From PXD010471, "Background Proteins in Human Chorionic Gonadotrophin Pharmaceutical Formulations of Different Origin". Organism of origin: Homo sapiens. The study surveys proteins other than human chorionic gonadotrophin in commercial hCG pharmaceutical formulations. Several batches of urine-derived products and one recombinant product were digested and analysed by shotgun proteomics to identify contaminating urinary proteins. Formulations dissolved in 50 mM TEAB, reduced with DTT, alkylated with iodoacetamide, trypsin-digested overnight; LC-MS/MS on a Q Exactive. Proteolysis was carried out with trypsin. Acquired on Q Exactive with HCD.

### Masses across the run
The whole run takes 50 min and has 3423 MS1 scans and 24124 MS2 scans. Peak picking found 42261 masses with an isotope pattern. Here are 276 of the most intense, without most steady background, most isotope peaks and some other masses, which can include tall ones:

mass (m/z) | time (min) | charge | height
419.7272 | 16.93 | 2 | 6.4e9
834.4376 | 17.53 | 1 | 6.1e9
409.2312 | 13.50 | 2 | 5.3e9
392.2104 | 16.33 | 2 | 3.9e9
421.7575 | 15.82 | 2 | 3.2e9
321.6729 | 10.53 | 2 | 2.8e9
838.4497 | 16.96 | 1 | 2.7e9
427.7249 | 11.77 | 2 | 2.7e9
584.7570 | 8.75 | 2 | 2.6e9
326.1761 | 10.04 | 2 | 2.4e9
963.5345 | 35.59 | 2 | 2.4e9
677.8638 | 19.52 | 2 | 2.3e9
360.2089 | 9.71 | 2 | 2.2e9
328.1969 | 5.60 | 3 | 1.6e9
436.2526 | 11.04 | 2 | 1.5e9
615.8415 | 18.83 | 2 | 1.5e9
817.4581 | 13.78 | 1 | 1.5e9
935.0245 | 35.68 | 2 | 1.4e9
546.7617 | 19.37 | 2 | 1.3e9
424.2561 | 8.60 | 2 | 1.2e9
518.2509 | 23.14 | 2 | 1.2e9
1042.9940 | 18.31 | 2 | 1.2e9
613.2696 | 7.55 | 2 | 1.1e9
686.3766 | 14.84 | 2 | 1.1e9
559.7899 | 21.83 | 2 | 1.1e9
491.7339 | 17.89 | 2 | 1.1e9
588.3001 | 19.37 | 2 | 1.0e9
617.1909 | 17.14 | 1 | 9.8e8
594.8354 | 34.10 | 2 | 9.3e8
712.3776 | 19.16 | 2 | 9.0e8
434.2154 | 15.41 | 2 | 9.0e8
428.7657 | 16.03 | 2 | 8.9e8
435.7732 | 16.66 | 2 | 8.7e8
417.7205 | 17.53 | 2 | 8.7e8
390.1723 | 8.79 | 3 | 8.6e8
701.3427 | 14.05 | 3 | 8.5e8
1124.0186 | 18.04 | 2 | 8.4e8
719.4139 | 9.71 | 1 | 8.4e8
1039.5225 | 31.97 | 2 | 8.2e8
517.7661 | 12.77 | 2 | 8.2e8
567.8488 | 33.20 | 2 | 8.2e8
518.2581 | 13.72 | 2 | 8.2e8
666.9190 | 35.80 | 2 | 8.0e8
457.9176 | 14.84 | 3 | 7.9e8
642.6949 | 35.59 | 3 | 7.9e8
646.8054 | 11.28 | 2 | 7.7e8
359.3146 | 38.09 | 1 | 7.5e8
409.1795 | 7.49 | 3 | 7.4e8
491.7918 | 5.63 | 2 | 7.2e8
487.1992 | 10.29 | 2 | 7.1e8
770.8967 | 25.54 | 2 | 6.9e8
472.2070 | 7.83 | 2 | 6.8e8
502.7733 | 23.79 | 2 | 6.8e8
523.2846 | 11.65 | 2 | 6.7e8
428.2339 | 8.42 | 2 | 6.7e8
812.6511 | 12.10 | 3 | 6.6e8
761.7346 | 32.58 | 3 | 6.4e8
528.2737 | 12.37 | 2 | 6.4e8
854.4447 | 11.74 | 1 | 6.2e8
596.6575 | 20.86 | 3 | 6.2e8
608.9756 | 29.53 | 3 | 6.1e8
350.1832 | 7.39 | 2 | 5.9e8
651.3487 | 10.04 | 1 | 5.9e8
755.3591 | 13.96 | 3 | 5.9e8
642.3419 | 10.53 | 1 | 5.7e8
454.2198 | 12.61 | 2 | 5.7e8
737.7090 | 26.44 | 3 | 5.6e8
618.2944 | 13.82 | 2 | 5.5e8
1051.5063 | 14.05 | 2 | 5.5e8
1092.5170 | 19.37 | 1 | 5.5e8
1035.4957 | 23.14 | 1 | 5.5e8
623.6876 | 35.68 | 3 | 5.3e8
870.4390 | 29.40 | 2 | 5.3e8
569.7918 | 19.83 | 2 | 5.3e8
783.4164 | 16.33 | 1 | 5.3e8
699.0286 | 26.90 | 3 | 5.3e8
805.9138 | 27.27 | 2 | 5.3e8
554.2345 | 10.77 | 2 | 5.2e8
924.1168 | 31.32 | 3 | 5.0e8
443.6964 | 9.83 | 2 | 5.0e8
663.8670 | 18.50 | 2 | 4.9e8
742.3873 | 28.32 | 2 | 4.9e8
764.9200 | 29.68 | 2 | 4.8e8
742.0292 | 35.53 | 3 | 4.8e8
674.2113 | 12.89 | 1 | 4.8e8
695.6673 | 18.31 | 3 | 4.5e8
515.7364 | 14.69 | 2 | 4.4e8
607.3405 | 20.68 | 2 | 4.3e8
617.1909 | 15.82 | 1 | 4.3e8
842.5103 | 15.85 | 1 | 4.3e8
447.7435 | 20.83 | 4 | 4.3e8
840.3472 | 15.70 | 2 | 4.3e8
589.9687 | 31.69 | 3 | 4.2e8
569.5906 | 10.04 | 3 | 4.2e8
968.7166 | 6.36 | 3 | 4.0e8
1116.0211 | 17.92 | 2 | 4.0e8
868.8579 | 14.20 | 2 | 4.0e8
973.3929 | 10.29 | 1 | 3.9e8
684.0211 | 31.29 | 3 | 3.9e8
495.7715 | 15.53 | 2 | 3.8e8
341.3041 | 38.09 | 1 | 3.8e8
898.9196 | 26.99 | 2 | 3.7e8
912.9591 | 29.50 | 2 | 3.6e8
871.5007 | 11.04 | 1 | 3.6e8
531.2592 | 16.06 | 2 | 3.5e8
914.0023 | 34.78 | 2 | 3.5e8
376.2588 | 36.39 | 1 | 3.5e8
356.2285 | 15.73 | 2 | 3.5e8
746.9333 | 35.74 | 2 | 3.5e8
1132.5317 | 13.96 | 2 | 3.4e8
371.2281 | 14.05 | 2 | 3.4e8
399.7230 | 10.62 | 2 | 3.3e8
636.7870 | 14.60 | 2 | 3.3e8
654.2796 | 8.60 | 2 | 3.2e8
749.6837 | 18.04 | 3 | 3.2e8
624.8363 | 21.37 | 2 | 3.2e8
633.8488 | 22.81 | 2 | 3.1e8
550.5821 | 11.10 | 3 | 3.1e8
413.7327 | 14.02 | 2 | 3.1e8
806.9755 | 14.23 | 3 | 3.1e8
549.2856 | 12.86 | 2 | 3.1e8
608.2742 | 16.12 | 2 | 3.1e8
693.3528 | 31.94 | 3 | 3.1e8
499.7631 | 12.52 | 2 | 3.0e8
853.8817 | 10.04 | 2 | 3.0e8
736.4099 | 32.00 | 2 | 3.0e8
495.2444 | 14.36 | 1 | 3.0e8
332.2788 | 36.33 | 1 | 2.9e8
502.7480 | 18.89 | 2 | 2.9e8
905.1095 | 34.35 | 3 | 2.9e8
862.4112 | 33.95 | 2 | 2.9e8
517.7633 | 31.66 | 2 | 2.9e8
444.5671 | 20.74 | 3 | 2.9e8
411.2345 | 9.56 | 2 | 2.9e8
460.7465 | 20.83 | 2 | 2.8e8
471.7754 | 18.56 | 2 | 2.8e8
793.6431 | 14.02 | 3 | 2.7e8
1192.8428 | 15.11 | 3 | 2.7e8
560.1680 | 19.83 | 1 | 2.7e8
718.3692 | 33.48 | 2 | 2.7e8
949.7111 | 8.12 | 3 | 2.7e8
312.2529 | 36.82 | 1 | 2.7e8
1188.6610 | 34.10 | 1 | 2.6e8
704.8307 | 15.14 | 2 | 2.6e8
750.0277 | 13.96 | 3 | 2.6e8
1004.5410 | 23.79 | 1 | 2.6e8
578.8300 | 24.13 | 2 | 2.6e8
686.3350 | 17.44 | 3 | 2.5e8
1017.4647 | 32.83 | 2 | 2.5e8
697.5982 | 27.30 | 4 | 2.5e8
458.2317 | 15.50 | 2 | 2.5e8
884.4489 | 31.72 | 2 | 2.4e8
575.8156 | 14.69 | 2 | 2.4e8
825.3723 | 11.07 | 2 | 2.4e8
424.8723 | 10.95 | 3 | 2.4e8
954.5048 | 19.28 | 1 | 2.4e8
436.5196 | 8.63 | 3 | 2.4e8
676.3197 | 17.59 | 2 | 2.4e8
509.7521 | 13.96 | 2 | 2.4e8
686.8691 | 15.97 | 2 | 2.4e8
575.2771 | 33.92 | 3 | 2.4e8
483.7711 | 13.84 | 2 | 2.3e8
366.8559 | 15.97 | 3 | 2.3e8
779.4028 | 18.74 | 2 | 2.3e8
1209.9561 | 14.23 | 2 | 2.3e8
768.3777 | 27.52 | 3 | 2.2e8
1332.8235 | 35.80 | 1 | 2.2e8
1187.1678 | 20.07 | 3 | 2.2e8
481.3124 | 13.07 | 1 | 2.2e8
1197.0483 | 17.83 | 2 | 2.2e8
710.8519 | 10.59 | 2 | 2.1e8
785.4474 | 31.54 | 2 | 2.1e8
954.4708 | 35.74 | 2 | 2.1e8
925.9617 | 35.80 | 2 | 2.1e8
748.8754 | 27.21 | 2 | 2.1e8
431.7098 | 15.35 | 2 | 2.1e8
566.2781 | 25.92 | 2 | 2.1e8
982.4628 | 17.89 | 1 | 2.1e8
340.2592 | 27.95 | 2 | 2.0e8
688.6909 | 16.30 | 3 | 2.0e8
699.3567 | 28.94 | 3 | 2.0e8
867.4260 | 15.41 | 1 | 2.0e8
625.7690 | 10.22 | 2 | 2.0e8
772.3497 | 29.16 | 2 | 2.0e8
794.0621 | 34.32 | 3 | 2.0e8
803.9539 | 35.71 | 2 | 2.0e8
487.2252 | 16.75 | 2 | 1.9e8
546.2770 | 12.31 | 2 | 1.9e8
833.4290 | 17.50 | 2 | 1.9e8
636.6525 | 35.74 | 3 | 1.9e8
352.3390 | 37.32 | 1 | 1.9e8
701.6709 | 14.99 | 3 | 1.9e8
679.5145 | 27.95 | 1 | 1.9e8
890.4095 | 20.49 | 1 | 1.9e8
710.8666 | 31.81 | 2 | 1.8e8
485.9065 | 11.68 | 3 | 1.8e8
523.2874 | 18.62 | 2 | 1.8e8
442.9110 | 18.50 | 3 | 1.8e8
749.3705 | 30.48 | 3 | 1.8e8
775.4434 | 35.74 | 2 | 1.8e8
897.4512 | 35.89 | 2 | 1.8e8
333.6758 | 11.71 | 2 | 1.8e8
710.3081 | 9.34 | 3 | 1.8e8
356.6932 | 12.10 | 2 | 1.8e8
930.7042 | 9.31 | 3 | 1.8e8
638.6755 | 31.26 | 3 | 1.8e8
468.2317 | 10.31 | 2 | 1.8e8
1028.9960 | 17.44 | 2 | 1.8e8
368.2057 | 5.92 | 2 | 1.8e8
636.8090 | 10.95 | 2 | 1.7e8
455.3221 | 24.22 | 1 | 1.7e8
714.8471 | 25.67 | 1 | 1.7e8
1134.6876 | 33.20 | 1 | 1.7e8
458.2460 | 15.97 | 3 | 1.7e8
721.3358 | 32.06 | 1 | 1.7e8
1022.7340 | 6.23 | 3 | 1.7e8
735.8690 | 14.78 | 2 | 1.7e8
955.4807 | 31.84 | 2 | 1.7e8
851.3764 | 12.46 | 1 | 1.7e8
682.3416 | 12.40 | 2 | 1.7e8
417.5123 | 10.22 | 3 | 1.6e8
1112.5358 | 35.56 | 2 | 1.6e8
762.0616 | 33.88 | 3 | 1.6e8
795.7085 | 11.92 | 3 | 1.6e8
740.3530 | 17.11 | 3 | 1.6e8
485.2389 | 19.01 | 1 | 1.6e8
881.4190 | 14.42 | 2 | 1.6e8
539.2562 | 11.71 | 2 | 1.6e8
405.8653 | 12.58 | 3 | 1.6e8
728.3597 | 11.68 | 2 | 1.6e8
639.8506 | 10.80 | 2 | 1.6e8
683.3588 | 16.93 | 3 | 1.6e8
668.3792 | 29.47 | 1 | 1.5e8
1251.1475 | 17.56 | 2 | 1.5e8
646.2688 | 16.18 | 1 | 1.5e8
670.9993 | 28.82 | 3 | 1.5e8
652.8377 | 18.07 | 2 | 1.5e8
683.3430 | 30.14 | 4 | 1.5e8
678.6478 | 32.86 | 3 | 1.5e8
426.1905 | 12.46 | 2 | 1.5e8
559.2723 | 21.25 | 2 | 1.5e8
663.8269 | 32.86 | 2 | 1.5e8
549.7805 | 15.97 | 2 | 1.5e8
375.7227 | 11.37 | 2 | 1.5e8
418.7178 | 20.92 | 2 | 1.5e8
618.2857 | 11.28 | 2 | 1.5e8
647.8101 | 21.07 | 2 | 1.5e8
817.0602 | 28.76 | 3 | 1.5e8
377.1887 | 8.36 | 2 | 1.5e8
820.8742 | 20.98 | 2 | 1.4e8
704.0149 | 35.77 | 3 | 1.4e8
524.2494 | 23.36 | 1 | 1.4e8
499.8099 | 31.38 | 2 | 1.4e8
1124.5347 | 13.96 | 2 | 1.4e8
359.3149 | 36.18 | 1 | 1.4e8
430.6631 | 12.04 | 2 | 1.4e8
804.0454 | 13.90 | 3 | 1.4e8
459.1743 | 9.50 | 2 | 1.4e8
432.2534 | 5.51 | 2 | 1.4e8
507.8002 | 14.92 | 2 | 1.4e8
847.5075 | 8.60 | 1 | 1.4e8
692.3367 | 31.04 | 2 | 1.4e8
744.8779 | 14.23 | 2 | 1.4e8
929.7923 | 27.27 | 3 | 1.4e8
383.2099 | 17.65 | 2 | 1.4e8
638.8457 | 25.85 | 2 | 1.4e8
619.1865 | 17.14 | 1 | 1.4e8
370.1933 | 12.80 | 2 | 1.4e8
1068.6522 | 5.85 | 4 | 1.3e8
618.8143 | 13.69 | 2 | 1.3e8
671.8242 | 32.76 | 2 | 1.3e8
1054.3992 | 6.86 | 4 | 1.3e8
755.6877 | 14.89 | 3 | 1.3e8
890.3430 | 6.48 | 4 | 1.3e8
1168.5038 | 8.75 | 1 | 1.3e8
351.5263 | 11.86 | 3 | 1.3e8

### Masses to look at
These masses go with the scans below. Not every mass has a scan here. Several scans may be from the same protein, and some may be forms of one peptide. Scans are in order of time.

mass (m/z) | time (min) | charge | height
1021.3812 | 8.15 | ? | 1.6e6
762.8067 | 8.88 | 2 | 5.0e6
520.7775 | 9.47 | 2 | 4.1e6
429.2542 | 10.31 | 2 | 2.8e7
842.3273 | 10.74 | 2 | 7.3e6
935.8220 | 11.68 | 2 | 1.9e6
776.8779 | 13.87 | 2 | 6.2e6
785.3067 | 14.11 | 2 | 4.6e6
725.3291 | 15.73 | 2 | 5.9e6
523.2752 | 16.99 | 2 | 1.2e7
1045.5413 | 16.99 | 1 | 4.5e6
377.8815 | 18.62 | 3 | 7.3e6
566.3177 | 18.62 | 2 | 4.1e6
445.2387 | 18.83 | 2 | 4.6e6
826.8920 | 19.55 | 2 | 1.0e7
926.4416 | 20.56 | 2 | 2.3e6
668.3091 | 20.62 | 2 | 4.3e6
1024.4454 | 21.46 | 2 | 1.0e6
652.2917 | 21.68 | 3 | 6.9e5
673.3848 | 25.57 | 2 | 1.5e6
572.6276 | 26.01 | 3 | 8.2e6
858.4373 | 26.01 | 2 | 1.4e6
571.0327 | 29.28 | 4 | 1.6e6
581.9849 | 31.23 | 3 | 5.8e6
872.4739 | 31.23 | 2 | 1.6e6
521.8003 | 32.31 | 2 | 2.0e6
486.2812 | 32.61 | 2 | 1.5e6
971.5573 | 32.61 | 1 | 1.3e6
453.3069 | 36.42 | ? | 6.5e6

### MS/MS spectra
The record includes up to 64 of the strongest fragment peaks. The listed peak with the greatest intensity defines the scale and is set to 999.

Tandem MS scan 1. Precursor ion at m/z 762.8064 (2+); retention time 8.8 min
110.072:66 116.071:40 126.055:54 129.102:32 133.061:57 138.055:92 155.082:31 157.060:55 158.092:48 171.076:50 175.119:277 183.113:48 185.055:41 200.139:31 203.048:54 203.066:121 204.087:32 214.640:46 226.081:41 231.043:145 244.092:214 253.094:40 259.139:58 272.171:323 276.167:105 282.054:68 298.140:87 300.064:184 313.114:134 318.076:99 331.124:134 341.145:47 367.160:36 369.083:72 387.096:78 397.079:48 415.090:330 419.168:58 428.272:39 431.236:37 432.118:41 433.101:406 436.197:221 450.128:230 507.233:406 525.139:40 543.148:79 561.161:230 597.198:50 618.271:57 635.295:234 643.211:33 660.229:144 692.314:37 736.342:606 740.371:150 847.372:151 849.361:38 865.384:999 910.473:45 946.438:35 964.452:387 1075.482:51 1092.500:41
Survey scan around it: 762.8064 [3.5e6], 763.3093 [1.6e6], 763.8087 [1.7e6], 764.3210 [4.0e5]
Ions assigned: 175.119 (y1); 276.167 (y2); 436.197 (y3); 507.233 (y4); 635.295 (y5); 736.342 (y6); 865.384 (y7); 964.452 (y8); 1092.500 (y9); 231.043 (b2); 318.076 (b3); 433.101 (b4); 561.161 (b5); 660.229 (b6); 158.092 (y1-NH3); 259.139 (y2-NH3); 419.168 (y3-NH3); 618.271 (y5-NH3); 847.372 (y7-H2O); 946.438 (y8-H2O); 1075.482 (y9-NH3); 300.064 (b3-H2O); 415.090 (b4-H2O); 543.148 (b5-H2O); 203.048 (a2); 185.055 (SD-H2O internal); 203.066 (SD internal); 244.092 (DQ internal); 313.114 (SDQ-H2O internal); 331.124 (SDQ internal)
Candidates, best first:
* C[Pyro-carbamidomethyl]SSDQVETQAC[Carbamidomethyl]TR | medium, 75%

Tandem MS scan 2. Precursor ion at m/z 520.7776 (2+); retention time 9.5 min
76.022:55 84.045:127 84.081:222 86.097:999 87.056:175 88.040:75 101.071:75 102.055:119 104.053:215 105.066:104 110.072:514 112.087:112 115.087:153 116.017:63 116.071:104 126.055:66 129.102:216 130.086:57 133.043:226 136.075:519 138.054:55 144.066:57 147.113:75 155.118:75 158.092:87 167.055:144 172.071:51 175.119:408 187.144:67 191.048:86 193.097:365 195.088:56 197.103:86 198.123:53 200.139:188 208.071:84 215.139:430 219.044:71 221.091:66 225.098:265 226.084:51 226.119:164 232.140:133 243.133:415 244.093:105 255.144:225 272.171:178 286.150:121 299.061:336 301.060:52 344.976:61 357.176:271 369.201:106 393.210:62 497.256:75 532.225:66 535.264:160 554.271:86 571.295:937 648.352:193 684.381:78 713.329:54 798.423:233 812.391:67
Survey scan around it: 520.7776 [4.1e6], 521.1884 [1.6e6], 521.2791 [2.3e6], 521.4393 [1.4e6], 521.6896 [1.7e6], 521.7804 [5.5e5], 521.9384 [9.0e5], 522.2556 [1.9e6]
Ions assigned: 175.119 (y1); 232.140 (y2); 571.295 (y5); 286.150 (y5++); 684.381 (y6); 798.423 (y7); 243.133 (b2); 357.176 (b3); 158.092 (y1-NH3); 554.271 (y5-NH3); 215.139 (a2); 84.045 (immonium E-H2O); 86.097 (immonium L/I); 87.056 (immonium N); 101.071 (immonium Q); 102.055 (immonium E); 112.087 (immonium R-NH3)
Candidates, best first:
* LENLPQNGR | high, 98%

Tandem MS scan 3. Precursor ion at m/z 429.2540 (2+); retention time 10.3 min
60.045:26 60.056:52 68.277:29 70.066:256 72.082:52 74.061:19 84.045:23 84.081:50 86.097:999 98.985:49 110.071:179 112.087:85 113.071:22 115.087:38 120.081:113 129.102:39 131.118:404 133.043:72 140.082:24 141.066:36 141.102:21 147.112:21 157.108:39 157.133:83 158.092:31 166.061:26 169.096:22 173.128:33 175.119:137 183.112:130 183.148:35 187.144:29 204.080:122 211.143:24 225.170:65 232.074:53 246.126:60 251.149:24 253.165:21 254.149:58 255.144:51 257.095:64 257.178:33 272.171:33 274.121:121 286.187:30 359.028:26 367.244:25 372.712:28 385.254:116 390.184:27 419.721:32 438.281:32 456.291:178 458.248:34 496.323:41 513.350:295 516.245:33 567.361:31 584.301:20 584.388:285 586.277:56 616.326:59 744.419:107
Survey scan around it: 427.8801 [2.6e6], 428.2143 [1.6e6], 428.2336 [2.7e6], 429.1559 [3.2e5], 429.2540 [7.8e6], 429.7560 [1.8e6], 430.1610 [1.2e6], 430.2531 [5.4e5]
Ions assigned: 147.112 (y1); 513.350 (y4); 257.178 (y4++); 584.388 (y5); 744.419 (y6); 372.712 (y6++); 274.121 (b2); 129.102 (y1-H2O); 286.187 (y2-NH3); 496.323 (y4-NH3); 567.361 (y5-NH3); 246.126 (a2); 141.102 (AP-CO internal); 169.096 (AP internal); 183.148 (PL-CO internal); 204.080 (C[Carbamidomethyl]A-CO internal); 211.143 (PL internal); 232.074 (C[Carbamidomethyl]A internal); 367.244 (PLR internal); 438.281 (APLR internal); 70.066 (immonium P); 84.081 (immonium K-NH3); 86.097 (immonium L/I); 112.087 (immonium R-NH3); 133.043 (immonium C(cam))
Candidates, best first:
* LC[Carbamidomethyl]APLRK | fairly high, 95%

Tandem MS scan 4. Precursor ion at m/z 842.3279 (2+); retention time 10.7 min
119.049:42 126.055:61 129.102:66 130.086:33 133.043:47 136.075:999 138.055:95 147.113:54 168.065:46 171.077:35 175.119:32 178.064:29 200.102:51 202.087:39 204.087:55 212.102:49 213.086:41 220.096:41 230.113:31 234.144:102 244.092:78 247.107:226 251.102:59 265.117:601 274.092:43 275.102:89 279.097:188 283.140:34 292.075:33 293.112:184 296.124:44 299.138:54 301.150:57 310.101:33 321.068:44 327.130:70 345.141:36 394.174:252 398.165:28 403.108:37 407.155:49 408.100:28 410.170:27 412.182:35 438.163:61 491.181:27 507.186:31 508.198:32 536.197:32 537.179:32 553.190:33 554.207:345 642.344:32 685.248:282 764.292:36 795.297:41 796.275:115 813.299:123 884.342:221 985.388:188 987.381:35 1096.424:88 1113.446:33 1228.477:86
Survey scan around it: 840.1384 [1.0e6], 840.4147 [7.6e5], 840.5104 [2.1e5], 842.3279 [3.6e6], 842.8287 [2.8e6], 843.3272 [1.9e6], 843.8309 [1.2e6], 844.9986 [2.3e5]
Ions assigned: 147.113 (y1); 234.144 (y2); 394.174 (y3); 554.207 (y4); 685.248 (y5); 813.299 (y6); 407.155 (y6++); 884.342 (y7); 985.388 (y8); 1113.446 (y9); 1228.477 (y10); 293.112 (b2); 129.102 (y1-H2O); 130.086 (y1-NH3); 536.197 (y4-H2O); 537.179 (y4-NH3); 795.297 (y6-H2O); 796.275 (y6-NH3); 1096.424 (y9-NH3); 275.102 (b2-H2O); 438.163 (b3-H2O); 553.190 (b4-H2O); 265.117 (a2); 200.102 (AQ internal); 212.102 (QT-H2O internal); 230.113 (QT internal); 244.092 (DQ internal); 251.102 (YD-CO internal); 279.097 (YD internal); 283.140 (QTA-H2O internal); 292.075 (MC[Carbamidomethyl] internal); 301.150 (QTA internal); 321.068 (C[Carbamidomethyl]C[Carbamidomethyl] internal); 327.130 (DQT-H2O internal); 345.141 (DQT internal); 408.100 (C[Carbamidomethyl]C[Carbamidomethyl]S internal); 133.043 (immonium C(cam)); 136.075 (immonium Y)
Candidates, best first:
* EYYDQTAQMC[Carbamidomethyl]C[Carbamidomethyl]SK | high, 99%

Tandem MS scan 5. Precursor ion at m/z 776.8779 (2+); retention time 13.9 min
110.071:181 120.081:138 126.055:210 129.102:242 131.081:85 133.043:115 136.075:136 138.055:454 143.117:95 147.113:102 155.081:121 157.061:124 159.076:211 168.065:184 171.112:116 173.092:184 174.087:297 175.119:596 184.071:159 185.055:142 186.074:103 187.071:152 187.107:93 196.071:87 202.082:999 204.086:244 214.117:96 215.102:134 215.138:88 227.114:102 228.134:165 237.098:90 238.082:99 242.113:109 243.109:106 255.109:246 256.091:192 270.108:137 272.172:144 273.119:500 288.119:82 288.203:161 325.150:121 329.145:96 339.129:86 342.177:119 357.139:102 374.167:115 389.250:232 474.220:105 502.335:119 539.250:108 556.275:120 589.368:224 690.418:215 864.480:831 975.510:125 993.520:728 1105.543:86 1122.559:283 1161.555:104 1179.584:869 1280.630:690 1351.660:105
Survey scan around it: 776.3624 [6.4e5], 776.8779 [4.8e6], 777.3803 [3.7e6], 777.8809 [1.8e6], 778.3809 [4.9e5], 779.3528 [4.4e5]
Ions assigned: 175.119 (y1); 288.203 (y2); 389.250 (y3); 502.335 (y4); 589.368 (y5); 690.418 (y6); 864.480 (y8); 993.520 (y9); 1122.559 (y10); 1179.584 (y11); 1280.630 (y12); 1351.660 (y13); 202.082 (b2); 273.119 (b3); 374.167 (b4); 975.510 (y9-H2O); 1105.543 (y10-NH3); 184.071 (b2-H2O); 185.055 (b2-NH3); 255.109 (b3-H2O); 256.091 (b3-NH3); 357.139 (b4-NH3); 174.087 (a2); 131.081 (SA-CO internal); 155.081 (AT-H2O internal); 159.076 (SA internal); 173.092 (AT internal); 187.071 (GE internal); 215.138 (LT internal); 270.108 (TGE-H2O internal); 288.119 (TGE internal)
Candidates, best first:
* NSATGEESSTSLTIR | high, 99%

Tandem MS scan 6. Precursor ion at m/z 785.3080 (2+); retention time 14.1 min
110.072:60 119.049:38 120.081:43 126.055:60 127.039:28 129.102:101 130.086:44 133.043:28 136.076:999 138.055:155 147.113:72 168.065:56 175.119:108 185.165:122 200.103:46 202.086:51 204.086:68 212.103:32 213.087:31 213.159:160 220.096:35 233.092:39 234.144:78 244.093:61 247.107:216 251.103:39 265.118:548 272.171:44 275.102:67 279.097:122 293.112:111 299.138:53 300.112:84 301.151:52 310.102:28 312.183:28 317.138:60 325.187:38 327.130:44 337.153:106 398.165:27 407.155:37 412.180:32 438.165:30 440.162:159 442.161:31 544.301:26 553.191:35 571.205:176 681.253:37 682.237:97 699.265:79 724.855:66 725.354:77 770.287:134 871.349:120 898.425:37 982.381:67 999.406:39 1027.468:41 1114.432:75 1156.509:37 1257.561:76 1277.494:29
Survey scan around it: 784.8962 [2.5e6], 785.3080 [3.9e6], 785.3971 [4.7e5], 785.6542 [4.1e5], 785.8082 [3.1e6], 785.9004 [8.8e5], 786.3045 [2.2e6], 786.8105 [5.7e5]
Relative to scan 4, the neutral mass is about 114.04 Da lighter. Shared peaks include that scan's b2, y1 and y2. Moved by the same mass: that scan's y4 to 440.162, y10 to 1114.432.
Ions assigned: 147.113 (y1); 234.144 (y2); 337.153 (y3); 440.162 (y4); 1114.432 (y10); 1277.494 (y11); 293.112 (b2); 571.205 (b4); 699.265 (b5); 871.349 (b7); 999.406 (b8); 129.102 (y1-H2O); 130.086 (y1-NH3); 275.102 (b2-H2O); 438.165 (b3-H2O); 553.191 (b4-H2O); 681.253 (b5-H2O); 682.237 (b5-NH3); 982.381 (b8-NH3); 265.118 (a2); 200.103 (AQ internal); 244.093 (DQ internal); 251.103 (YD-CO internal); 279.097 (YD internal); 301.151 (QTA internal); 407.155 (YDQ internal); 442.161 (YYD internal); 136.076 (immonium Y)
Candidates, best first:
* EYYDQTAQMCCSK | high, 99%

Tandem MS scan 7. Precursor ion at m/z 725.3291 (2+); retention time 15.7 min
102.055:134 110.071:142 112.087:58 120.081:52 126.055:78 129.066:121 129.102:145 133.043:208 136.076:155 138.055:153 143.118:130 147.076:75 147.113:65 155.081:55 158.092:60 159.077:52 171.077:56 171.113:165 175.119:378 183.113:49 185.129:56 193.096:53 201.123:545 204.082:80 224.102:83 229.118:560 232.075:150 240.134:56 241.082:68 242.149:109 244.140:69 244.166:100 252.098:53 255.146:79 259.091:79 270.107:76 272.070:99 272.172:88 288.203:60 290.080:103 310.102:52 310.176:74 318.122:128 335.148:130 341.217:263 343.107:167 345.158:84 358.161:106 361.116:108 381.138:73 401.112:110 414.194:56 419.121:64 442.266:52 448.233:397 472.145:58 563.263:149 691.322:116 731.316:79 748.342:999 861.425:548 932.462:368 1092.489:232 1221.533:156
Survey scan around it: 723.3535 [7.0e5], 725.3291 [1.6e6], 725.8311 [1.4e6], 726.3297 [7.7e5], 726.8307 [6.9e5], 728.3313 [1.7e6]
Ions assigned: 175.119 (y1); 335.148 (y2); 448.233 (y3); 563.263 (y4); 691.322 (y5); 748.342 (y6); 861.425 (y7); 932.462 (y8); 1092.489 (y9); 1221.533 (y10); 229.118 (b2); 358.161 (b3); 158.092 (y1-NH3); 318.122 (y2-NH3); 731.316 (y6-NH3); 201.123 (a2); 143.118 (LG-CO internal); 171.113 (LG internal); 185.129 (AL internal); 204.082 (C[Carbamidomethyl]A-CO internal); 232.075 (C[Carbamidomethyl]A internal); 241.082 (EE-H2O internal); 242.149 (ALG internal); 259.091 (EE internal); 272.070 (EC[Carbamidomethyl]-H2O internal); 290.080 (EC[Carbamidomethyl] internal); 343.107 (EC[Carbamidomethyl]A-H2O internal); 345.158 (C[Carbamidomethyl]AL internal); 361.116 (EC[Carbamidomethyl]A internal); 401.112 (EEC[Carbamidomethyl]-H2O internal); 419.121 (EEC[Carbamidomethyl] internal); 102.055 (immonium E); 112.087 (immonium R-NH3); 133.043 (immonium C(cam))
Candidates, best first:
* VEEC[Carbamidomethyl]ALGQDLC[Carbamidomethyl]R | high, 99%

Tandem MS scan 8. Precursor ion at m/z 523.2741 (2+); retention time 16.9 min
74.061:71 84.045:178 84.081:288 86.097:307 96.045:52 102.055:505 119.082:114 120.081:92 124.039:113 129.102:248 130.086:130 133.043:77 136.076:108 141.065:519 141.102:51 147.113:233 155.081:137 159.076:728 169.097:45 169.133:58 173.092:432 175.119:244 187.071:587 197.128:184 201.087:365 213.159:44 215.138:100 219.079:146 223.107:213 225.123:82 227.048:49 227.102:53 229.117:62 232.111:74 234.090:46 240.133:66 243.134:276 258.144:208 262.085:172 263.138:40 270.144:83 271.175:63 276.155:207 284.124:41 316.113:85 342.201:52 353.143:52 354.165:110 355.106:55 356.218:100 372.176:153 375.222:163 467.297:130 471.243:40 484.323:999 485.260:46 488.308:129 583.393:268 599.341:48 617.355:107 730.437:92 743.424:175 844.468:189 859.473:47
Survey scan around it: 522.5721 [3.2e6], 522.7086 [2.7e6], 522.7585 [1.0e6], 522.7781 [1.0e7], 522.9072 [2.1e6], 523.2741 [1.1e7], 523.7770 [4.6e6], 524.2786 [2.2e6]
Ions assigned: 147.113 (y1); 276.155 (y2); 375.222 (y3); 488.308 (y4); 617.355 (y5); 730.437 (y6); 859.473 (y7); 187.071 (b2); 316.113 (b3); 129.102 (y1-H2O); 130.086 (y1-NH3); 258.144 (y2-H2O); 599.341 (y5-H2O); 159.076 (a2); 342.201 (ELV internal); 354.165 (EEL-H2O internal); 356.218 (LEL internal); 372.176 (EEL internal); 471.243 (ELVE internal); 485.260 (ELEL internal); 84.045 (immonium E-H2O); 84.081 (immonium K-NH3); 86.097 (immonium L/I); 102.055 (immonium E)
Candidates, best first:
* GEELELVEK | high, 99%

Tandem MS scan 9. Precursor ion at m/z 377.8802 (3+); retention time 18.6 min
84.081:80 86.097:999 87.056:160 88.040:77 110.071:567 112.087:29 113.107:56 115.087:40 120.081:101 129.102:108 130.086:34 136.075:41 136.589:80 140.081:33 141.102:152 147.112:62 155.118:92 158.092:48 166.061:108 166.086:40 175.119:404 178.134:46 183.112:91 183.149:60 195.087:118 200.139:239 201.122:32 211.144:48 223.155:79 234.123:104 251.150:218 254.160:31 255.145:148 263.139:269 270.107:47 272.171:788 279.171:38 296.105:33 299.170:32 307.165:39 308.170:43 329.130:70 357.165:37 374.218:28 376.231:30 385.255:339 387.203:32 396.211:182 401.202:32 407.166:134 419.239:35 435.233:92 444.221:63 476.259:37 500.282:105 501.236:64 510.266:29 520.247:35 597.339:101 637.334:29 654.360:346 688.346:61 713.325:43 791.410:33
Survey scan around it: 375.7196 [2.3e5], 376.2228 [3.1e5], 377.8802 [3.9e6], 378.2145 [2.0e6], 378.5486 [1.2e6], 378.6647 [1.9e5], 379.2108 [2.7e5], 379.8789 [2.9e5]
Ions assigned: 175.119 (y1); 272.171 (y2); 136.589 (y2++); 385.255 (y3); 500.282 (y4); 597.339 (y5); 299.170 (y5++); 654.360 (y6); 791.410 (y7); 396.211 (y7++); 158.092 (y1-NH3); 254.160 (y2-H2O); 255.145 (y2-NH3); 637.334 (y6-NH3); 387.203 (y7-H2O++); 87.056 (a1); 200.139 (a2); 183.149 (LP-CO internal); 195.087 (HG internal); 211.144 (LP internal); 223.155 (LH-CO internal); 251.150 (LH internal); 270.107 (GPD internal); 308.170 (LHG internal); 407.166 (HGPD internal); 86.097 (immonium L/I); 88.040 (immonium D); 110.071 (immonium H); 112.087 (immonium R-NH3)
Candidates, best first:
* NLLHGPDLPR | high, 99%

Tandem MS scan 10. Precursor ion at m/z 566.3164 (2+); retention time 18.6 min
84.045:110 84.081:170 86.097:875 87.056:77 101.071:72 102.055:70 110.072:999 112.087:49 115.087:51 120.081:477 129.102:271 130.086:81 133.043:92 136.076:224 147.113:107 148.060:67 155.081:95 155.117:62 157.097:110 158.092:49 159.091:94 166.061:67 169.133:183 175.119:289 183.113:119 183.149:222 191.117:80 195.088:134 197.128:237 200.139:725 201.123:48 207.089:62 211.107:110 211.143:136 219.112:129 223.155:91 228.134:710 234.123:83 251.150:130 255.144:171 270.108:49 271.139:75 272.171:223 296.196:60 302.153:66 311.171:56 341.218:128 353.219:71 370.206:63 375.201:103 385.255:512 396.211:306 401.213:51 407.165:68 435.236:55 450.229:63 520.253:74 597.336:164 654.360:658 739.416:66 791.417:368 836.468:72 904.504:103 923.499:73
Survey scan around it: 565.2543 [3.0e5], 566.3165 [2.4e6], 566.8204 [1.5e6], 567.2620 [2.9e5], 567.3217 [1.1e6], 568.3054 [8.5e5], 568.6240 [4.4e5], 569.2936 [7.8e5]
Same neutral mass as scan 9, at another charge and at about the same time. The peaks in common include scan 9's y1, y2, y3, y5, y6, y7 and y7++.
Ions assigned: 175.119 (y1); 272.171 (y2); 385.255 (y3); 597.336 (y5); 654.360 (y6); 791.417 (y7); 396.211 (y7++); 904.504 (y8); 228.134 (b2); 341.218 (b3); 158.092 (y1-NH3); 255.144 (y2-NH3); 211.107 (b2-NH3); 87.056 (a1); 200.139 (a2); 155.081 (GP internal); 183.149 (LP-CO internal); 195.088 (HG internal); 211.143 (LP internal); 223.155 (LH-CO internal); 251.150 (LH internal); 270.108 (GPD internal); 407.165 (HGPD internal); 86.097 (immonium L/I); 110.072 (immonium H); 112.087 (immonium R-NH3)
Candidates, best first:
* NLLHGPDLPR | high, 99%

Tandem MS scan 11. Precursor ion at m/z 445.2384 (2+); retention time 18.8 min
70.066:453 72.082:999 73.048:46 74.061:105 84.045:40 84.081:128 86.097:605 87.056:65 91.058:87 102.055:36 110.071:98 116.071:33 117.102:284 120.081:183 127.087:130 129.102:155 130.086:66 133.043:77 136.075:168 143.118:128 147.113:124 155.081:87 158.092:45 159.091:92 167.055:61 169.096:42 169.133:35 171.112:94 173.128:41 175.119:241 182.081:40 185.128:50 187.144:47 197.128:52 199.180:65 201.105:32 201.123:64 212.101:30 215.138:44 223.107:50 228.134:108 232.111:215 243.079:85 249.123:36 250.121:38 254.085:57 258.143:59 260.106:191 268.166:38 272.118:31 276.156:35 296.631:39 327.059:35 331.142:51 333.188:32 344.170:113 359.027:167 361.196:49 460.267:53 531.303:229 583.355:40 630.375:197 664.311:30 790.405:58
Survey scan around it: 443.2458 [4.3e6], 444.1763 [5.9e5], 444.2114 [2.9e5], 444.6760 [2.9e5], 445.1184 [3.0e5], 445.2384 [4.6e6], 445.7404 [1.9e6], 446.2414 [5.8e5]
Ions assigned: 175.119 (y1); 361.196 (y2); 460.267 (y3); 531.303 (y4); 630.375 (y5); 790.405 (y6); 260.106 (b2); 158.092 (y1-NH3); 344.170 (y2-NH3); 232.111 (a2); 331.142 (C[Carbamidomethyl]VA internal); 72.082 (immonium V); 133.043 (immonium C(cam)); 159.091 (immonium W)
Candidates, best first:
* VC[Carbamidomethyl]VAVWR | high, 99%

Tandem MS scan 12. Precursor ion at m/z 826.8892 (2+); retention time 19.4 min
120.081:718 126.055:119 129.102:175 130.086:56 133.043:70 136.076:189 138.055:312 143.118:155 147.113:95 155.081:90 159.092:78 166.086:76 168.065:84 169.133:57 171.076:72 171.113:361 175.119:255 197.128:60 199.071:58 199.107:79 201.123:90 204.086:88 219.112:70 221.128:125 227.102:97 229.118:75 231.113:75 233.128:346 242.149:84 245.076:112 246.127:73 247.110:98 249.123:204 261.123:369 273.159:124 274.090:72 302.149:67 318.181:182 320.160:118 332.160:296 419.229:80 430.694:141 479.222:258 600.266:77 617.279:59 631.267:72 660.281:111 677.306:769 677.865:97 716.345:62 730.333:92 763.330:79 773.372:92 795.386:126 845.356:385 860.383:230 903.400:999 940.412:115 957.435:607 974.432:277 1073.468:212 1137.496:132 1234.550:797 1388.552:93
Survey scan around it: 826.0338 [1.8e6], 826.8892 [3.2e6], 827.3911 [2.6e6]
Ions assigned: 175.119 (y1); 677.306 (y6); 903.400 (y8); 974.432 (y9); 1137.496 (y10); 1234.550 (y11); 171.113 (b2); 318.181 (b3); 419.229 (b4); 660.281 (y6-NH3); 143.118 (a2); 155.081 (PG internal); 199.107 (TP internal); 219.112 (AF internal); 221.128 (FT-CO internal); 227.102 (PE internal); 231.113 (FT-H2O internal); 233.128 (PY-CO internal); 249.123 (FT internal); 261.123 (PY internal); 302.149 (AFT-H2O internal); 320.160 (AFT internal); 332.160 (PYA internal); 120.081 (immonium F); 133.043 (immonium C(cam)); 136.076 (immonium Y)
Candidates, best first:
* VAFTPYAPEPGSTC[Carbamidomethyl]R | high, 99%

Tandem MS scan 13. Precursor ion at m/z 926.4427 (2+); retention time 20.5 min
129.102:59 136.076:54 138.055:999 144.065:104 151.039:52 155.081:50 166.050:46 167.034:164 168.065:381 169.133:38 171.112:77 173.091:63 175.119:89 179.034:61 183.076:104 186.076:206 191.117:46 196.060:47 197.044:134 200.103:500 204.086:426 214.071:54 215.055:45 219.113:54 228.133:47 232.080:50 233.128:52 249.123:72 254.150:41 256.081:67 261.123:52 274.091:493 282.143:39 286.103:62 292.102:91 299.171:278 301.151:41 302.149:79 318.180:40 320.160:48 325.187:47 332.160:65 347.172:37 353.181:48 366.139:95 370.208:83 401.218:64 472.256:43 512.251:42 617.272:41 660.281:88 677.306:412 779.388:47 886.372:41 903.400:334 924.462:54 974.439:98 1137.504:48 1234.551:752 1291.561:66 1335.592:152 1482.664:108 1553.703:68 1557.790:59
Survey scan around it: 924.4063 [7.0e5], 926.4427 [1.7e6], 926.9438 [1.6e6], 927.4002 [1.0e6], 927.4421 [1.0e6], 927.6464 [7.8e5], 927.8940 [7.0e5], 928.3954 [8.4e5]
Relative to scan 12, the neutral mass is about 199.11 Da heavier. Recurring here: scan 12's y1, y6, y8, y9, y10 and y11.
Ions assigned: 175.119 (y1); 677.306 (y6); 903.400 (y8); 974.439 (y9); 1137.504 (y10); 1234.551 (y11); 1335.592 (y12); 1482.664 (y13); 1553.703 (y14); 200.103 (b2); 299.171 (b3); 370.208 (b4); 660.281 (y6-NH3); 886.372 (y8-NH3); 183.076 (b2-NH3); 282.143 (b3-NH3); 353.181 (b4-NH3); 302.149 (AFT-H2O internal); 318.180 (VAF internal); 320.160 (AFT internal); 332.160 (PYA internal); 136.076 (immonium Y)
Candidates, best first:
* AQVAFTPYAPEPGSTC[Carbamidomethyl]R | high, 99%

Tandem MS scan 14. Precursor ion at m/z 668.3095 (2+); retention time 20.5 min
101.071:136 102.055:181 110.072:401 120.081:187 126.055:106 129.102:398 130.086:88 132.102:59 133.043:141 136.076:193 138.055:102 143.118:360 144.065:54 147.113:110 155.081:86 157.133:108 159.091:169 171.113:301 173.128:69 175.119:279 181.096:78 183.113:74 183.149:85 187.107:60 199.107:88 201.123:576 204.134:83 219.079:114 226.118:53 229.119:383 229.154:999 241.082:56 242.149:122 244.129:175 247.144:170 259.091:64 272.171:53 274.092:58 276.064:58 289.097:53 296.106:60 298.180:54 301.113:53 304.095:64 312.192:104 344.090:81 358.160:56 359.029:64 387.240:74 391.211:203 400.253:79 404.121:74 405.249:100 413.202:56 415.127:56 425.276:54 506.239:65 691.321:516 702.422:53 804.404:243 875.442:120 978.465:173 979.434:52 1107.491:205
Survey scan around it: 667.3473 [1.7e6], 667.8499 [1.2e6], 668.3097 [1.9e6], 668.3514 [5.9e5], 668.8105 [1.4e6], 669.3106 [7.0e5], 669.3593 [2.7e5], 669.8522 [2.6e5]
Relative to scan 7, this peptide measures about 114.04 Da lighter. Recurring here: scan 7's b2, b3 and y1. Shifted by that mass: that scan's y10 to 1107.491.
Ions assigned: 175.119 (y1); 391.211 (y3); 506.239 (y4); 691.321 (y6); 804.404 (y7); 875.442 (y8); 1107.491 (y10); 229.119 (b2); 358.160 (b3); 201.123 (a2); 242.149 (ALG internal); 301.113 (GQD internal); 304.095 (ECA internal); 101.071 (immonium Q); 102.055 (immonium E)
Candidates, best first:
* VEECALGQDLCR | high, 99%

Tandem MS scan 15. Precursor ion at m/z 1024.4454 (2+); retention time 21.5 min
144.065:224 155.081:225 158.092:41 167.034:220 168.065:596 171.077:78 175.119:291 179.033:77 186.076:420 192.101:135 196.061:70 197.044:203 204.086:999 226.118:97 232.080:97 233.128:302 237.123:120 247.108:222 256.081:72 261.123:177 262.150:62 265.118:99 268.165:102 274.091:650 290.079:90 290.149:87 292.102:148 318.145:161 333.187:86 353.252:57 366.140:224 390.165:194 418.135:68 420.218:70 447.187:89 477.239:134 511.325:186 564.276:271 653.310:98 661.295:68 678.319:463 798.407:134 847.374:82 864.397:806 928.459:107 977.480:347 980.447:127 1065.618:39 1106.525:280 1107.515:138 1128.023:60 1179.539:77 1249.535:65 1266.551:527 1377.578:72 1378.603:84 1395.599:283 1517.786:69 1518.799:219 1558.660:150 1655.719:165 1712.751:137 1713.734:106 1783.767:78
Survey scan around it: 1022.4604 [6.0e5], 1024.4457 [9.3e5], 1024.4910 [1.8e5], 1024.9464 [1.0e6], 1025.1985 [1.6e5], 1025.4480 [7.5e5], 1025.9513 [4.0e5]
Ions assigned: 175.119 (y1); 262.150 (y2); 333.187 (y3); 420.218 (y4); 477.239 (y5); 564.276 (y6); 678.319 (y7); 864.397 (y8); 977.480 (y9); 1106.525 (y10); 1266.551 (y11); 1395.599 (y12); 1558.660 (y13); 1655.719 (y14); 1712.751 (y15); 1783.767 (y16); 265.118 (b2); 158.092 (y1-NH3); 661.295 (y7-NH3); 847.374 (y8-NH3); 1249.535 (y11-NH3); 1377.578 (y12-H2O); 247.108 (b2-H2O); 318.145 (b3-H2O); 237.123 (a2); 155.081 (GP internal); 226.118 (AGP internal); 233.128 (PY-CO internal); 261.123 (PY internal); 290.079 (EC[Carbamidomethyl] internal); 390.165 (PYE internal); 447.187 (GPYE internal)
Candidates, best first:
* YTAGPYEC[Carbamidomethyl]EIWNSGSASR | high, 99%

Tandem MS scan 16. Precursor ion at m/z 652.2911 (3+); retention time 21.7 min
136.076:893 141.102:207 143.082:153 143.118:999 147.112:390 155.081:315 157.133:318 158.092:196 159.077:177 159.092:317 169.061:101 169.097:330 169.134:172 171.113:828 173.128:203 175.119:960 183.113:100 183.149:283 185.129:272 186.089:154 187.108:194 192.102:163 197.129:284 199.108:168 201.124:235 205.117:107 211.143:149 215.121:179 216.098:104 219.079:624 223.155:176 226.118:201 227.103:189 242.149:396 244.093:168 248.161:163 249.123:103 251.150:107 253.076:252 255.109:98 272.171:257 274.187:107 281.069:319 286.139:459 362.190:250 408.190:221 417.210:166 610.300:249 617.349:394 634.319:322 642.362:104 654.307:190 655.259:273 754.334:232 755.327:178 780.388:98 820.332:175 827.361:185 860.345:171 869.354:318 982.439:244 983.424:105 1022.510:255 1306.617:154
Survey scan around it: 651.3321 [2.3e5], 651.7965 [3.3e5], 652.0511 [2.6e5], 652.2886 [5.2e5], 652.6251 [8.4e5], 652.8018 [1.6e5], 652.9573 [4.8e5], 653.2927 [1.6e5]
Ions assigned: 147.112 (y1); 248.161 (y2); 408.190 (y3); 655.259 (y5); 754.334 (y6); 869.354 (y7); 982.439 (y8); 171.113 (b2); 286.139 (b3); 143.118 (a2); 244.093 (GDA internal)
Candidates, best first:
* LGDAFSMNHIDVSC[Carbamidomethyl]C[Carbamidomethyl]TK | high, 99%

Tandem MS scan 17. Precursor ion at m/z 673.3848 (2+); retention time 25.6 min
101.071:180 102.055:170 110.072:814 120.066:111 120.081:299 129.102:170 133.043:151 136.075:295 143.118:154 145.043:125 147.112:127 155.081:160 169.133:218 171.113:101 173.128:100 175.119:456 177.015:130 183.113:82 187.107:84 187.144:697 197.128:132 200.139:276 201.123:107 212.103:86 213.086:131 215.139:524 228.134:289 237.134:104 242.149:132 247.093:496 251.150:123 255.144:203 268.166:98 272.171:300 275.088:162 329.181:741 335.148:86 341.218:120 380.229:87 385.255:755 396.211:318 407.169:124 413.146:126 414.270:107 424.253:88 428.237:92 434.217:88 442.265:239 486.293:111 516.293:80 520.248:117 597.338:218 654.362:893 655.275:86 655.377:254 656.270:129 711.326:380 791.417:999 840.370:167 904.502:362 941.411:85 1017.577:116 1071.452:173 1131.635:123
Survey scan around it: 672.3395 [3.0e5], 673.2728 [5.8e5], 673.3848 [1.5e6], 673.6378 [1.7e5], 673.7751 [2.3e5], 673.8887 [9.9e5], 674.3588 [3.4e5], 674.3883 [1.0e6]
Compared with scan 9, this peptide measures about 214.14 Da heavier. Shared peaks include that scan's y1, y2, y3, y5, y6, y7 and y7++.
Ions assigned: 175.119 (y1); 272.171 (y2); 385.255 (y3); 597.338 (y5); 654.362 (y6); 791.417 (y7); 396.211 (y7++); 904.502 (y8); 1017.577 (y9); 1131.635 (y10); 215.139 (b2); 329.181 (b3); 442.265 (b4); 255.144 (y2-NH3); 197.128 (b2-H2O); 424.253 (b4-H2O); 187.144 (a2); 414.270 (a4); 155.081 (GP internal); 200.139 (LN-CO internal); 213.086 (PD internal); 228.134 (LN internal); 251.150 (LH internal); 341.218 (LNL internal); 407.169 (HGPD internal); 110.072 (immonium H)
Candidates, best first:
* TLNLLHGPDLPR | high, 99%

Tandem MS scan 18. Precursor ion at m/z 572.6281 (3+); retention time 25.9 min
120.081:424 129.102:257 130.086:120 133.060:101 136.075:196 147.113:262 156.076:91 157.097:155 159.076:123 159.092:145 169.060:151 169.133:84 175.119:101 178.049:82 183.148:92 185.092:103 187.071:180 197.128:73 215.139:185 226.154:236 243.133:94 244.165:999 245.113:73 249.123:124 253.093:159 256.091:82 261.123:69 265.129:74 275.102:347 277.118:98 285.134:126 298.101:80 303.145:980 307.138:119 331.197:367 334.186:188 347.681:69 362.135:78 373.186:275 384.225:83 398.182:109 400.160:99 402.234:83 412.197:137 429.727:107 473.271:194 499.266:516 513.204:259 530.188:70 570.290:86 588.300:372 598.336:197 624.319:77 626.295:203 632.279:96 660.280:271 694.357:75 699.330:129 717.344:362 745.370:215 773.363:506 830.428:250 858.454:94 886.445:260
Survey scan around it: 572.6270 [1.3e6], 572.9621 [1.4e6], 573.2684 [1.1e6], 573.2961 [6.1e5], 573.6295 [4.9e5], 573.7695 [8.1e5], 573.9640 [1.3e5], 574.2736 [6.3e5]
Ions assigned: 147.113 (y1); 244.165 (y2); 331.197 (y3); 402.234 (y4); 473.271 (y5); 588.300 (y6); 717.344 (y7); 830.428 (y8); 626.295 (b5); 773.363 (b6); 886.445 (b7); 129.102 (y1-H2O); 130.086 (y1-NH3); 226.154 (y2-H2O); 157.097 (y3-H2O++); 384.225 (y4-H2O); 570.290 (y6-H2O); 699.330 (y7-H2O); 183.148 (a2); 745.370 (a6); 858.454 (a7); 159.076 (AS internal); 185.092 (SP internal); 187.071 (DA internal); 215.139 (LE-CO internal); 243.133 (LE internal); 253.093 (HD internal); 261.123 (PY internal); 398.182 (PYH internal); 400.160 (HDF internal); 660.280 (PYHDF internal); 120.081 (immonium F); 136.075 (immonium Y)
Candidates, best first:
* LPYHDFILEDAASPK | high, 99%

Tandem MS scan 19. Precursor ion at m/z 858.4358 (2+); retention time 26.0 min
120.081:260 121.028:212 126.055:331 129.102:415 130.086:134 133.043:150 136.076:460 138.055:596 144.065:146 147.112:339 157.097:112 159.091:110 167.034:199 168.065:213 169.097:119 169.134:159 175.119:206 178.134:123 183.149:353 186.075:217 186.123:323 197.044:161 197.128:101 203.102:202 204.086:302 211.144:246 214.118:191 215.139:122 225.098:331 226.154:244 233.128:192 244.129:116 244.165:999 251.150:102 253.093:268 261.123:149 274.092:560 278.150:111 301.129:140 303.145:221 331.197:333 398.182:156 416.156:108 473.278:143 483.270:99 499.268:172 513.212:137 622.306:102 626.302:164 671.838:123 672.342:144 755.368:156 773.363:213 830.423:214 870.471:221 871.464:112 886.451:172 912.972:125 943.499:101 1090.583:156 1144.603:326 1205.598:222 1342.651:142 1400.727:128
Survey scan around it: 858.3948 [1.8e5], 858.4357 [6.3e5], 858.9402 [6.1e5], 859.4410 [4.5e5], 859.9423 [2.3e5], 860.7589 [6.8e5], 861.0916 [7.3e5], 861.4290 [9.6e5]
Same neutral mass as scan 18, at another charge and at about the same time. Shared peaks include scan 18's b5, b6, b7, y1, y2, y3, y5 and y8.
Ions assigned: 147.112 (y1); 244.165 (y2); 331.197 (y3); 473.278 (y5); 830.423 (y8); 943.499 (y9); 1090.583 (y10); 1205.598 (y11); 1342.651 (y12); 671.838 (y12++); 211.144 (b2); 626.302 (b5); 773.363 (b6); 886.451 (b7); 622.306 (b10++); 129.102 (y1-H2O); 130.086 (y1-NH3); 226.154 (y2-H2O); 183.149 (a2); 398.182 (PYH internal); 416.156 (YHD internal); 513.212 (PYHD internal); 120.081 (immonium F); 136.076 (immonium Y); 672.342 (y12++ 13C)
Candidates, best first:
* LPYHDFILEDAASPK | high, 99%

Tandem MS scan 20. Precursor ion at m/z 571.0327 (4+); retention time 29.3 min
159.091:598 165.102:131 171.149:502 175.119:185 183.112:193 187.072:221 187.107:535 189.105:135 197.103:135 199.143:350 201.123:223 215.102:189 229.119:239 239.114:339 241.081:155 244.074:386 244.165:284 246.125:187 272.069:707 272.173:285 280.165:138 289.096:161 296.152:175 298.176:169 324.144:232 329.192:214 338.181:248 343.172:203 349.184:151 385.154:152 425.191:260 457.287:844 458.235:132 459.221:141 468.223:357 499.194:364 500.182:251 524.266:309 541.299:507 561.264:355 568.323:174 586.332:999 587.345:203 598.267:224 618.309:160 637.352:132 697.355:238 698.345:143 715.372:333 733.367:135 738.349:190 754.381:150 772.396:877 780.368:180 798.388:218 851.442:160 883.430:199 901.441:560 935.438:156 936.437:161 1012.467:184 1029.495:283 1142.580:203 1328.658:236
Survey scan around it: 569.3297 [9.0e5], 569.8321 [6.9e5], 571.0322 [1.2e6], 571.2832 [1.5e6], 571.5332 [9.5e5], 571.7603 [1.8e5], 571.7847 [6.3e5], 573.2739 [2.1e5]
Ions assigned: 244.165 (y2); 457.287 (y4); 586.332 (y5); 715.372 (y6); 772.396 (y7); 901.441 (y8); 1029.495 (y9); 1142.580 (y10); 1328.658 (y11); 733.367 (y12++); 289.096 (b2); 568.323 (y5-H2O); 697.355 (y6-H2O); 698.345 (y6-NH3); 349.184 (y6-H2O++); 754.381 (y7-H2O); 883.430 (y8-H2O); 1012.467 (y9-NH3); 272.069 (b2-NH3); 385.154 (b3-NH3); 499.194 (b4-H2O); 500.182 (b4-NH3); 598.267 (b5-H2O); 798.388 (b7-H2O); 935.438 (b8-H2O); 468.223 (b8-H2O++); 561.264 (b9-H2O++); 171.149 (VV-CO internal); 183.112 (VT-H2O internal); 187.072 (EG internal); 187.107 (DV-CO internal); 199.143 (VV internal); 201.123 (VT internal); 215.102 (DV internal); 229.119 (LD internal); 239.114 (TH internal); 296.152 (HW-CO internal); 324.144 (HW internal); 338.181 (VTH internal); 343.172 (EGR internal); 425.191 (THW internal); 159.091 (immonium W); 936.437 (b8-H2O 13C)
Candidates, best first:
* QC[Carbamidomethyl]LDVVTHWIQEGEEGRPK | high, 99%

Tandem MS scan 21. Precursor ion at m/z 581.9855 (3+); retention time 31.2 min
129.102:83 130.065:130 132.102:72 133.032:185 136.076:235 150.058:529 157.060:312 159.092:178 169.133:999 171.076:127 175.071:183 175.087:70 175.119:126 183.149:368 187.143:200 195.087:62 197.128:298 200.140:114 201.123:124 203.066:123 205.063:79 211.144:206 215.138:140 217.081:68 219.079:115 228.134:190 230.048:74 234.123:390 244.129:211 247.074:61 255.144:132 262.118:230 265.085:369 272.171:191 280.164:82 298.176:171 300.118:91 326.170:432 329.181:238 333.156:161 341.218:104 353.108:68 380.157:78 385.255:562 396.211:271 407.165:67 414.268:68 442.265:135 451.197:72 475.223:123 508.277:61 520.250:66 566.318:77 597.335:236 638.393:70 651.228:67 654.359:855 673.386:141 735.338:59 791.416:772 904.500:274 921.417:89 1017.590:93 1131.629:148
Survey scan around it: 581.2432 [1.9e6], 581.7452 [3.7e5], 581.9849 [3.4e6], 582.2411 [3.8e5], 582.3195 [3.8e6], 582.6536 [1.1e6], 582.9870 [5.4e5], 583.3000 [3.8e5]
Compared with scan 17, this peptide measures about 398.18 Da heavier. The peaks in common include scan 17's y3, y5, y6, y7, y7++, y8, y9 and y10.
Ions assigned: 175.119 (y1); 272.171 (y2); 385.255 (y3); 597.335 (y5); 654.359 (y6); 791.416 (y7); 396.211 (y7++); 904.500 (y8); 1017.590 (y9); 1131.629 (y10); 566.318 (y10++); 673.386 (y12++); 203.066 (b2); 300.118 (b3); 255.144 (y2-NH3); 175.071 (a2); 280.164 (PVT-H2O internal); 298.176 (PVT internal); 326.170 (PDL internal); 329.181 (TLN internal); 341.218 (LNL internal); 407.165 (HGPD internal); 442.265 (TLNL internal)
Candidates, best first:
* SDPVTLNLLHGPDLPR | high, 99%

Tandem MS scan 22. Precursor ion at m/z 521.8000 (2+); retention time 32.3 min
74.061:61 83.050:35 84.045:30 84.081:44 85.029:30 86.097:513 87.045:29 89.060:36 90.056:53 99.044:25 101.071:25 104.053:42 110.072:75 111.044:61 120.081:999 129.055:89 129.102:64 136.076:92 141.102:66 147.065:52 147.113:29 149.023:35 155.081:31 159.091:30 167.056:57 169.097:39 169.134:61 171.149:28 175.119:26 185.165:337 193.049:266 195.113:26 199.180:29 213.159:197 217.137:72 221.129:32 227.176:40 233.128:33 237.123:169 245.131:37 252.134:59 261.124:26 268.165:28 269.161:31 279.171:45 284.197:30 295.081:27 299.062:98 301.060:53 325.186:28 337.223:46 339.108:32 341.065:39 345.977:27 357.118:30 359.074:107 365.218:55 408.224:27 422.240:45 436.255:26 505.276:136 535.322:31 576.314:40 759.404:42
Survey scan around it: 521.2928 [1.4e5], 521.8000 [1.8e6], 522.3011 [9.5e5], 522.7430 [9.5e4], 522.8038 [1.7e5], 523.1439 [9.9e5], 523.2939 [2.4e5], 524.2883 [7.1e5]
Ions assigned: 90.056 (y1); 237.123 (y2); 759.404 (y8); 213.159 (b2); 284.197 (b3); 535.322 (b6); 185.165 (a2); 141.102 (AP-CO internal); 155.081 (PG internal); 169.097 (AP internal); 195.113 (PP internal); 252.134 (PPG internal); 268.165 (PGL internal); 325.186 (PGLG internal); 365.218 (PPGL internal); 422.240 (PPGLG internal); 74.061 (immonium T); 86.097 (immonium L/I); 120.081 (immonium F)
Candidates, best first:
* VIAPPGLGTFA | low, 50%

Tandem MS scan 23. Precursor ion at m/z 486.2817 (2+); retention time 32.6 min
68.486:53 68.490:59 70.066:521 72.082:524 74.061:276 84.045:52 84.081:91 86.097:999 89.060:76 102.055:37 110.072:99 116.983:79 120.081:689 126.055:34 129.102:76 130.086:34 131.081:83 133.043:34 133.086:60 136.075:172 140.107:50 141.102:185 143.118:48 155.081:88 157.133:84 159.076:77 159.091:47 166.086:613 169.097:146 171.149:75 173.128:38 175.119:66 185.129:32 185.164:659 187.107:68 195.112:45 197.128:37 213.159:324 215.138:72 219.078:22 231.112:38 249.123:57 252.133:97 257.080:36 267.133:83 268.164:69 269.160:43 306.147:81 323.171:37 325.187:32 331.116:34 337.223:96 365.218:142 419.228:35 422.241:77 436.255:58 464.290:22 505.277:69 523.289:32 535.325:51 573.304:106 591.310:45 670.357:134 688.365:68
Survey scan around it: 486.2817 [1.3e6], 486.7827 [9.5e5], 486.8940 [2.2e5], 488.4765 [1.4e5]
Ions assigned: 166.086 (y1); 267.133 (y2); 591.310 (y6); 688.365 (y7); 213.159 (b2); 535.325 (b6); 249.123 (y2-H2O); 306.147 (y3-H2O); 419.228 (y4-H2O); 573.304 (y6-H2O); 670.357 (y7-H2O); 185.164 (a2); 131.081 (GT-CO internal); 141.102 (AP-CO internal); 155.081 (PG internal); 157.133 (IA-CO internal); 159.076 (GT internal); 169.097 (AP internal); 185.129 (IA internal); 195.112 (PP internal); 252.133 (PPG internal); 268.164 (PGL internal); 323.171 (APPG internal); 325.187 (PGLG internal); 365.218 (PPGL internal); 422.241 (PPGLG internal); 523.289 (PPGLGT internal); 70.066 (immonium P); 72.082 (immonium V); 74.061 (immonium T); 86.097 (immonium L/I); 120.081 (immonium F)
Candidates, best first:
* VIAPPGLGTF | high, 99%

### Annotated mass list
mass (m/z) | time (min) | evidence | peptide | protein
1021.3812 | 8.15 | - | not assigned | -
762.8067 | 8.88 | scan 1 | C[Pyro-carbamidomethyl]SSDQVETQAC[Carbamidomethyl]TR (uncertain) | TNFRSF1B, if the peptide is right
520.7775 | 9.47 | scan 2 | LENLPQNGR | PLAUR
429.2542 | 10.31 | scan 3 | LC[Carbamidomethyl]APLRK | TNFRSF1B
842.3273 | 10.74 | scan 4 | EYYDQTAQMC[Carbamidomethyl]C[Carbamidomethyl]SK | TNFRSF1B
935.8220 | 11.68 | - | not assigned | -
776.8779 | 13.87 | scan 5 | NSATGEESSTSLTIR | PSG11
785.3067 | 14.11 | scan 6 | EYYDQTAQMCCSK | TNFRSF1B
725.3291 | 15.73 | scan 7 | VEEC[Carbamidomethyl]ALGQDLC[Carbamidomethyl]R | PLAUR
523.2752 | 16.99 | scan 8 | GEELELVEK | PLAUR
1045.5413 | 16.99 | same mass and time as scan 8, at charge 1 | GEELELVEK | PLAUR
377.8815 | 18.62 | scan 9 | NLLHGPDLPR | PSG11 (or a close relative)
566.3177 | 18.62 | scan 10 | NLLHGPDLPR | PSG11 (or a close relative)
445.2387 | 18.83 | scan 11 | VC[Carbamidomethyl]VAVWR | TGFBR2
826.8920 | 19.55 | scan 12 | VAFTPYAPEPGSTC[Carbamidomethyl]R | TNFRSF1B
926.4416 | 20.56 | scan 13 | AQVAFTPYAPEPGSTC[Carbamidomethyl]R | TNFRSF1B
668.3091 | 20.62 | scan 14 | VEECALGQDLCR | PLAUR
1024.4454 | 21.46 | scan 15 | YTAGPYEC[Carbamidomethyl]EIWNSGSASR | PSG11
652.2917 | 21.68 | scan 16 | LGDAFSMNHIDVSC[Carbamidomethyl]C[Carbamidomethyl]TK | PLAUR
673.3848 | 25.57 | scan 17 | TLNLLHGPDLPR | PSG11 (or a close relative)
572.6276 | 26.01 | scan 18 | LPYHDFILEDAASPK | TGFBR2
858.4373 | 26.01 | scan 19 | LPYHDFILEDAASPK | TGFBR2
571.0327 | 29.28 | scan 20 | QC[Carbamidomethyl]LDVVTHWIQEGEEGRPK | PLAUR
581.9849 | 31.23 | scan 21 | SDPVTLNLLHGPDLPR | PSG11 (or a close relative)
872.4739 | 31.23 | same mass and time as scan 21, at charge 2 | SDPVTLNLLHGPDLPR | PSG11 (or a close relative)
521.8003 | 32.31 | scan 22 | VIAPPGLGTFA (uncertain) | PSG11, if the peptide is right
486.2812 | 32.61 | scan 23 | VIAPPGLGTF | PSG11
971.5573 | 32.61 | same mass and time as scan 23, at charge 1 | VIAPPGLGTF | PSG11
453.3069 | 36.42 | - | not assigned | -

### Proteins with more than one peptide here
- Scans 2, 7, 8, 14, 16 and 20: 5 peptides of Urokinase plasminogen activator surface receptor (PLAUR, Q03405). These scans cover residues 36-47, 57-65, 143-161, 206-214 and 274-290 of its 335 residues.
- Scans 3, 4, 6, 12 and 13: 4 peptides of Tumor necrosis factor receptor superfamily member 1B (TNFRSF1B, P20333). These scans cover residues 25-41, 44-56 and 136-142 of its 461 residues. Scan 1 may belong here too.
- Scans 5, 9, 10, 15, 17, 21 and 23: 6 peptides of Pregnancy-specific beta-1-glycoprotein 11 (PSG11, Q9UQ72). These scans cover residues 210-243 and 305-329 of its 335 residues. 3 of the peptides could also come from a close relative. Scan 22 may belong here too.
- Scans 11, 18 and 19: 2 peptides of TGF-beta receptor type-2 (TGFBR2, P37173). These scans cover residues 83-89 and 106-120 of its 567 residues.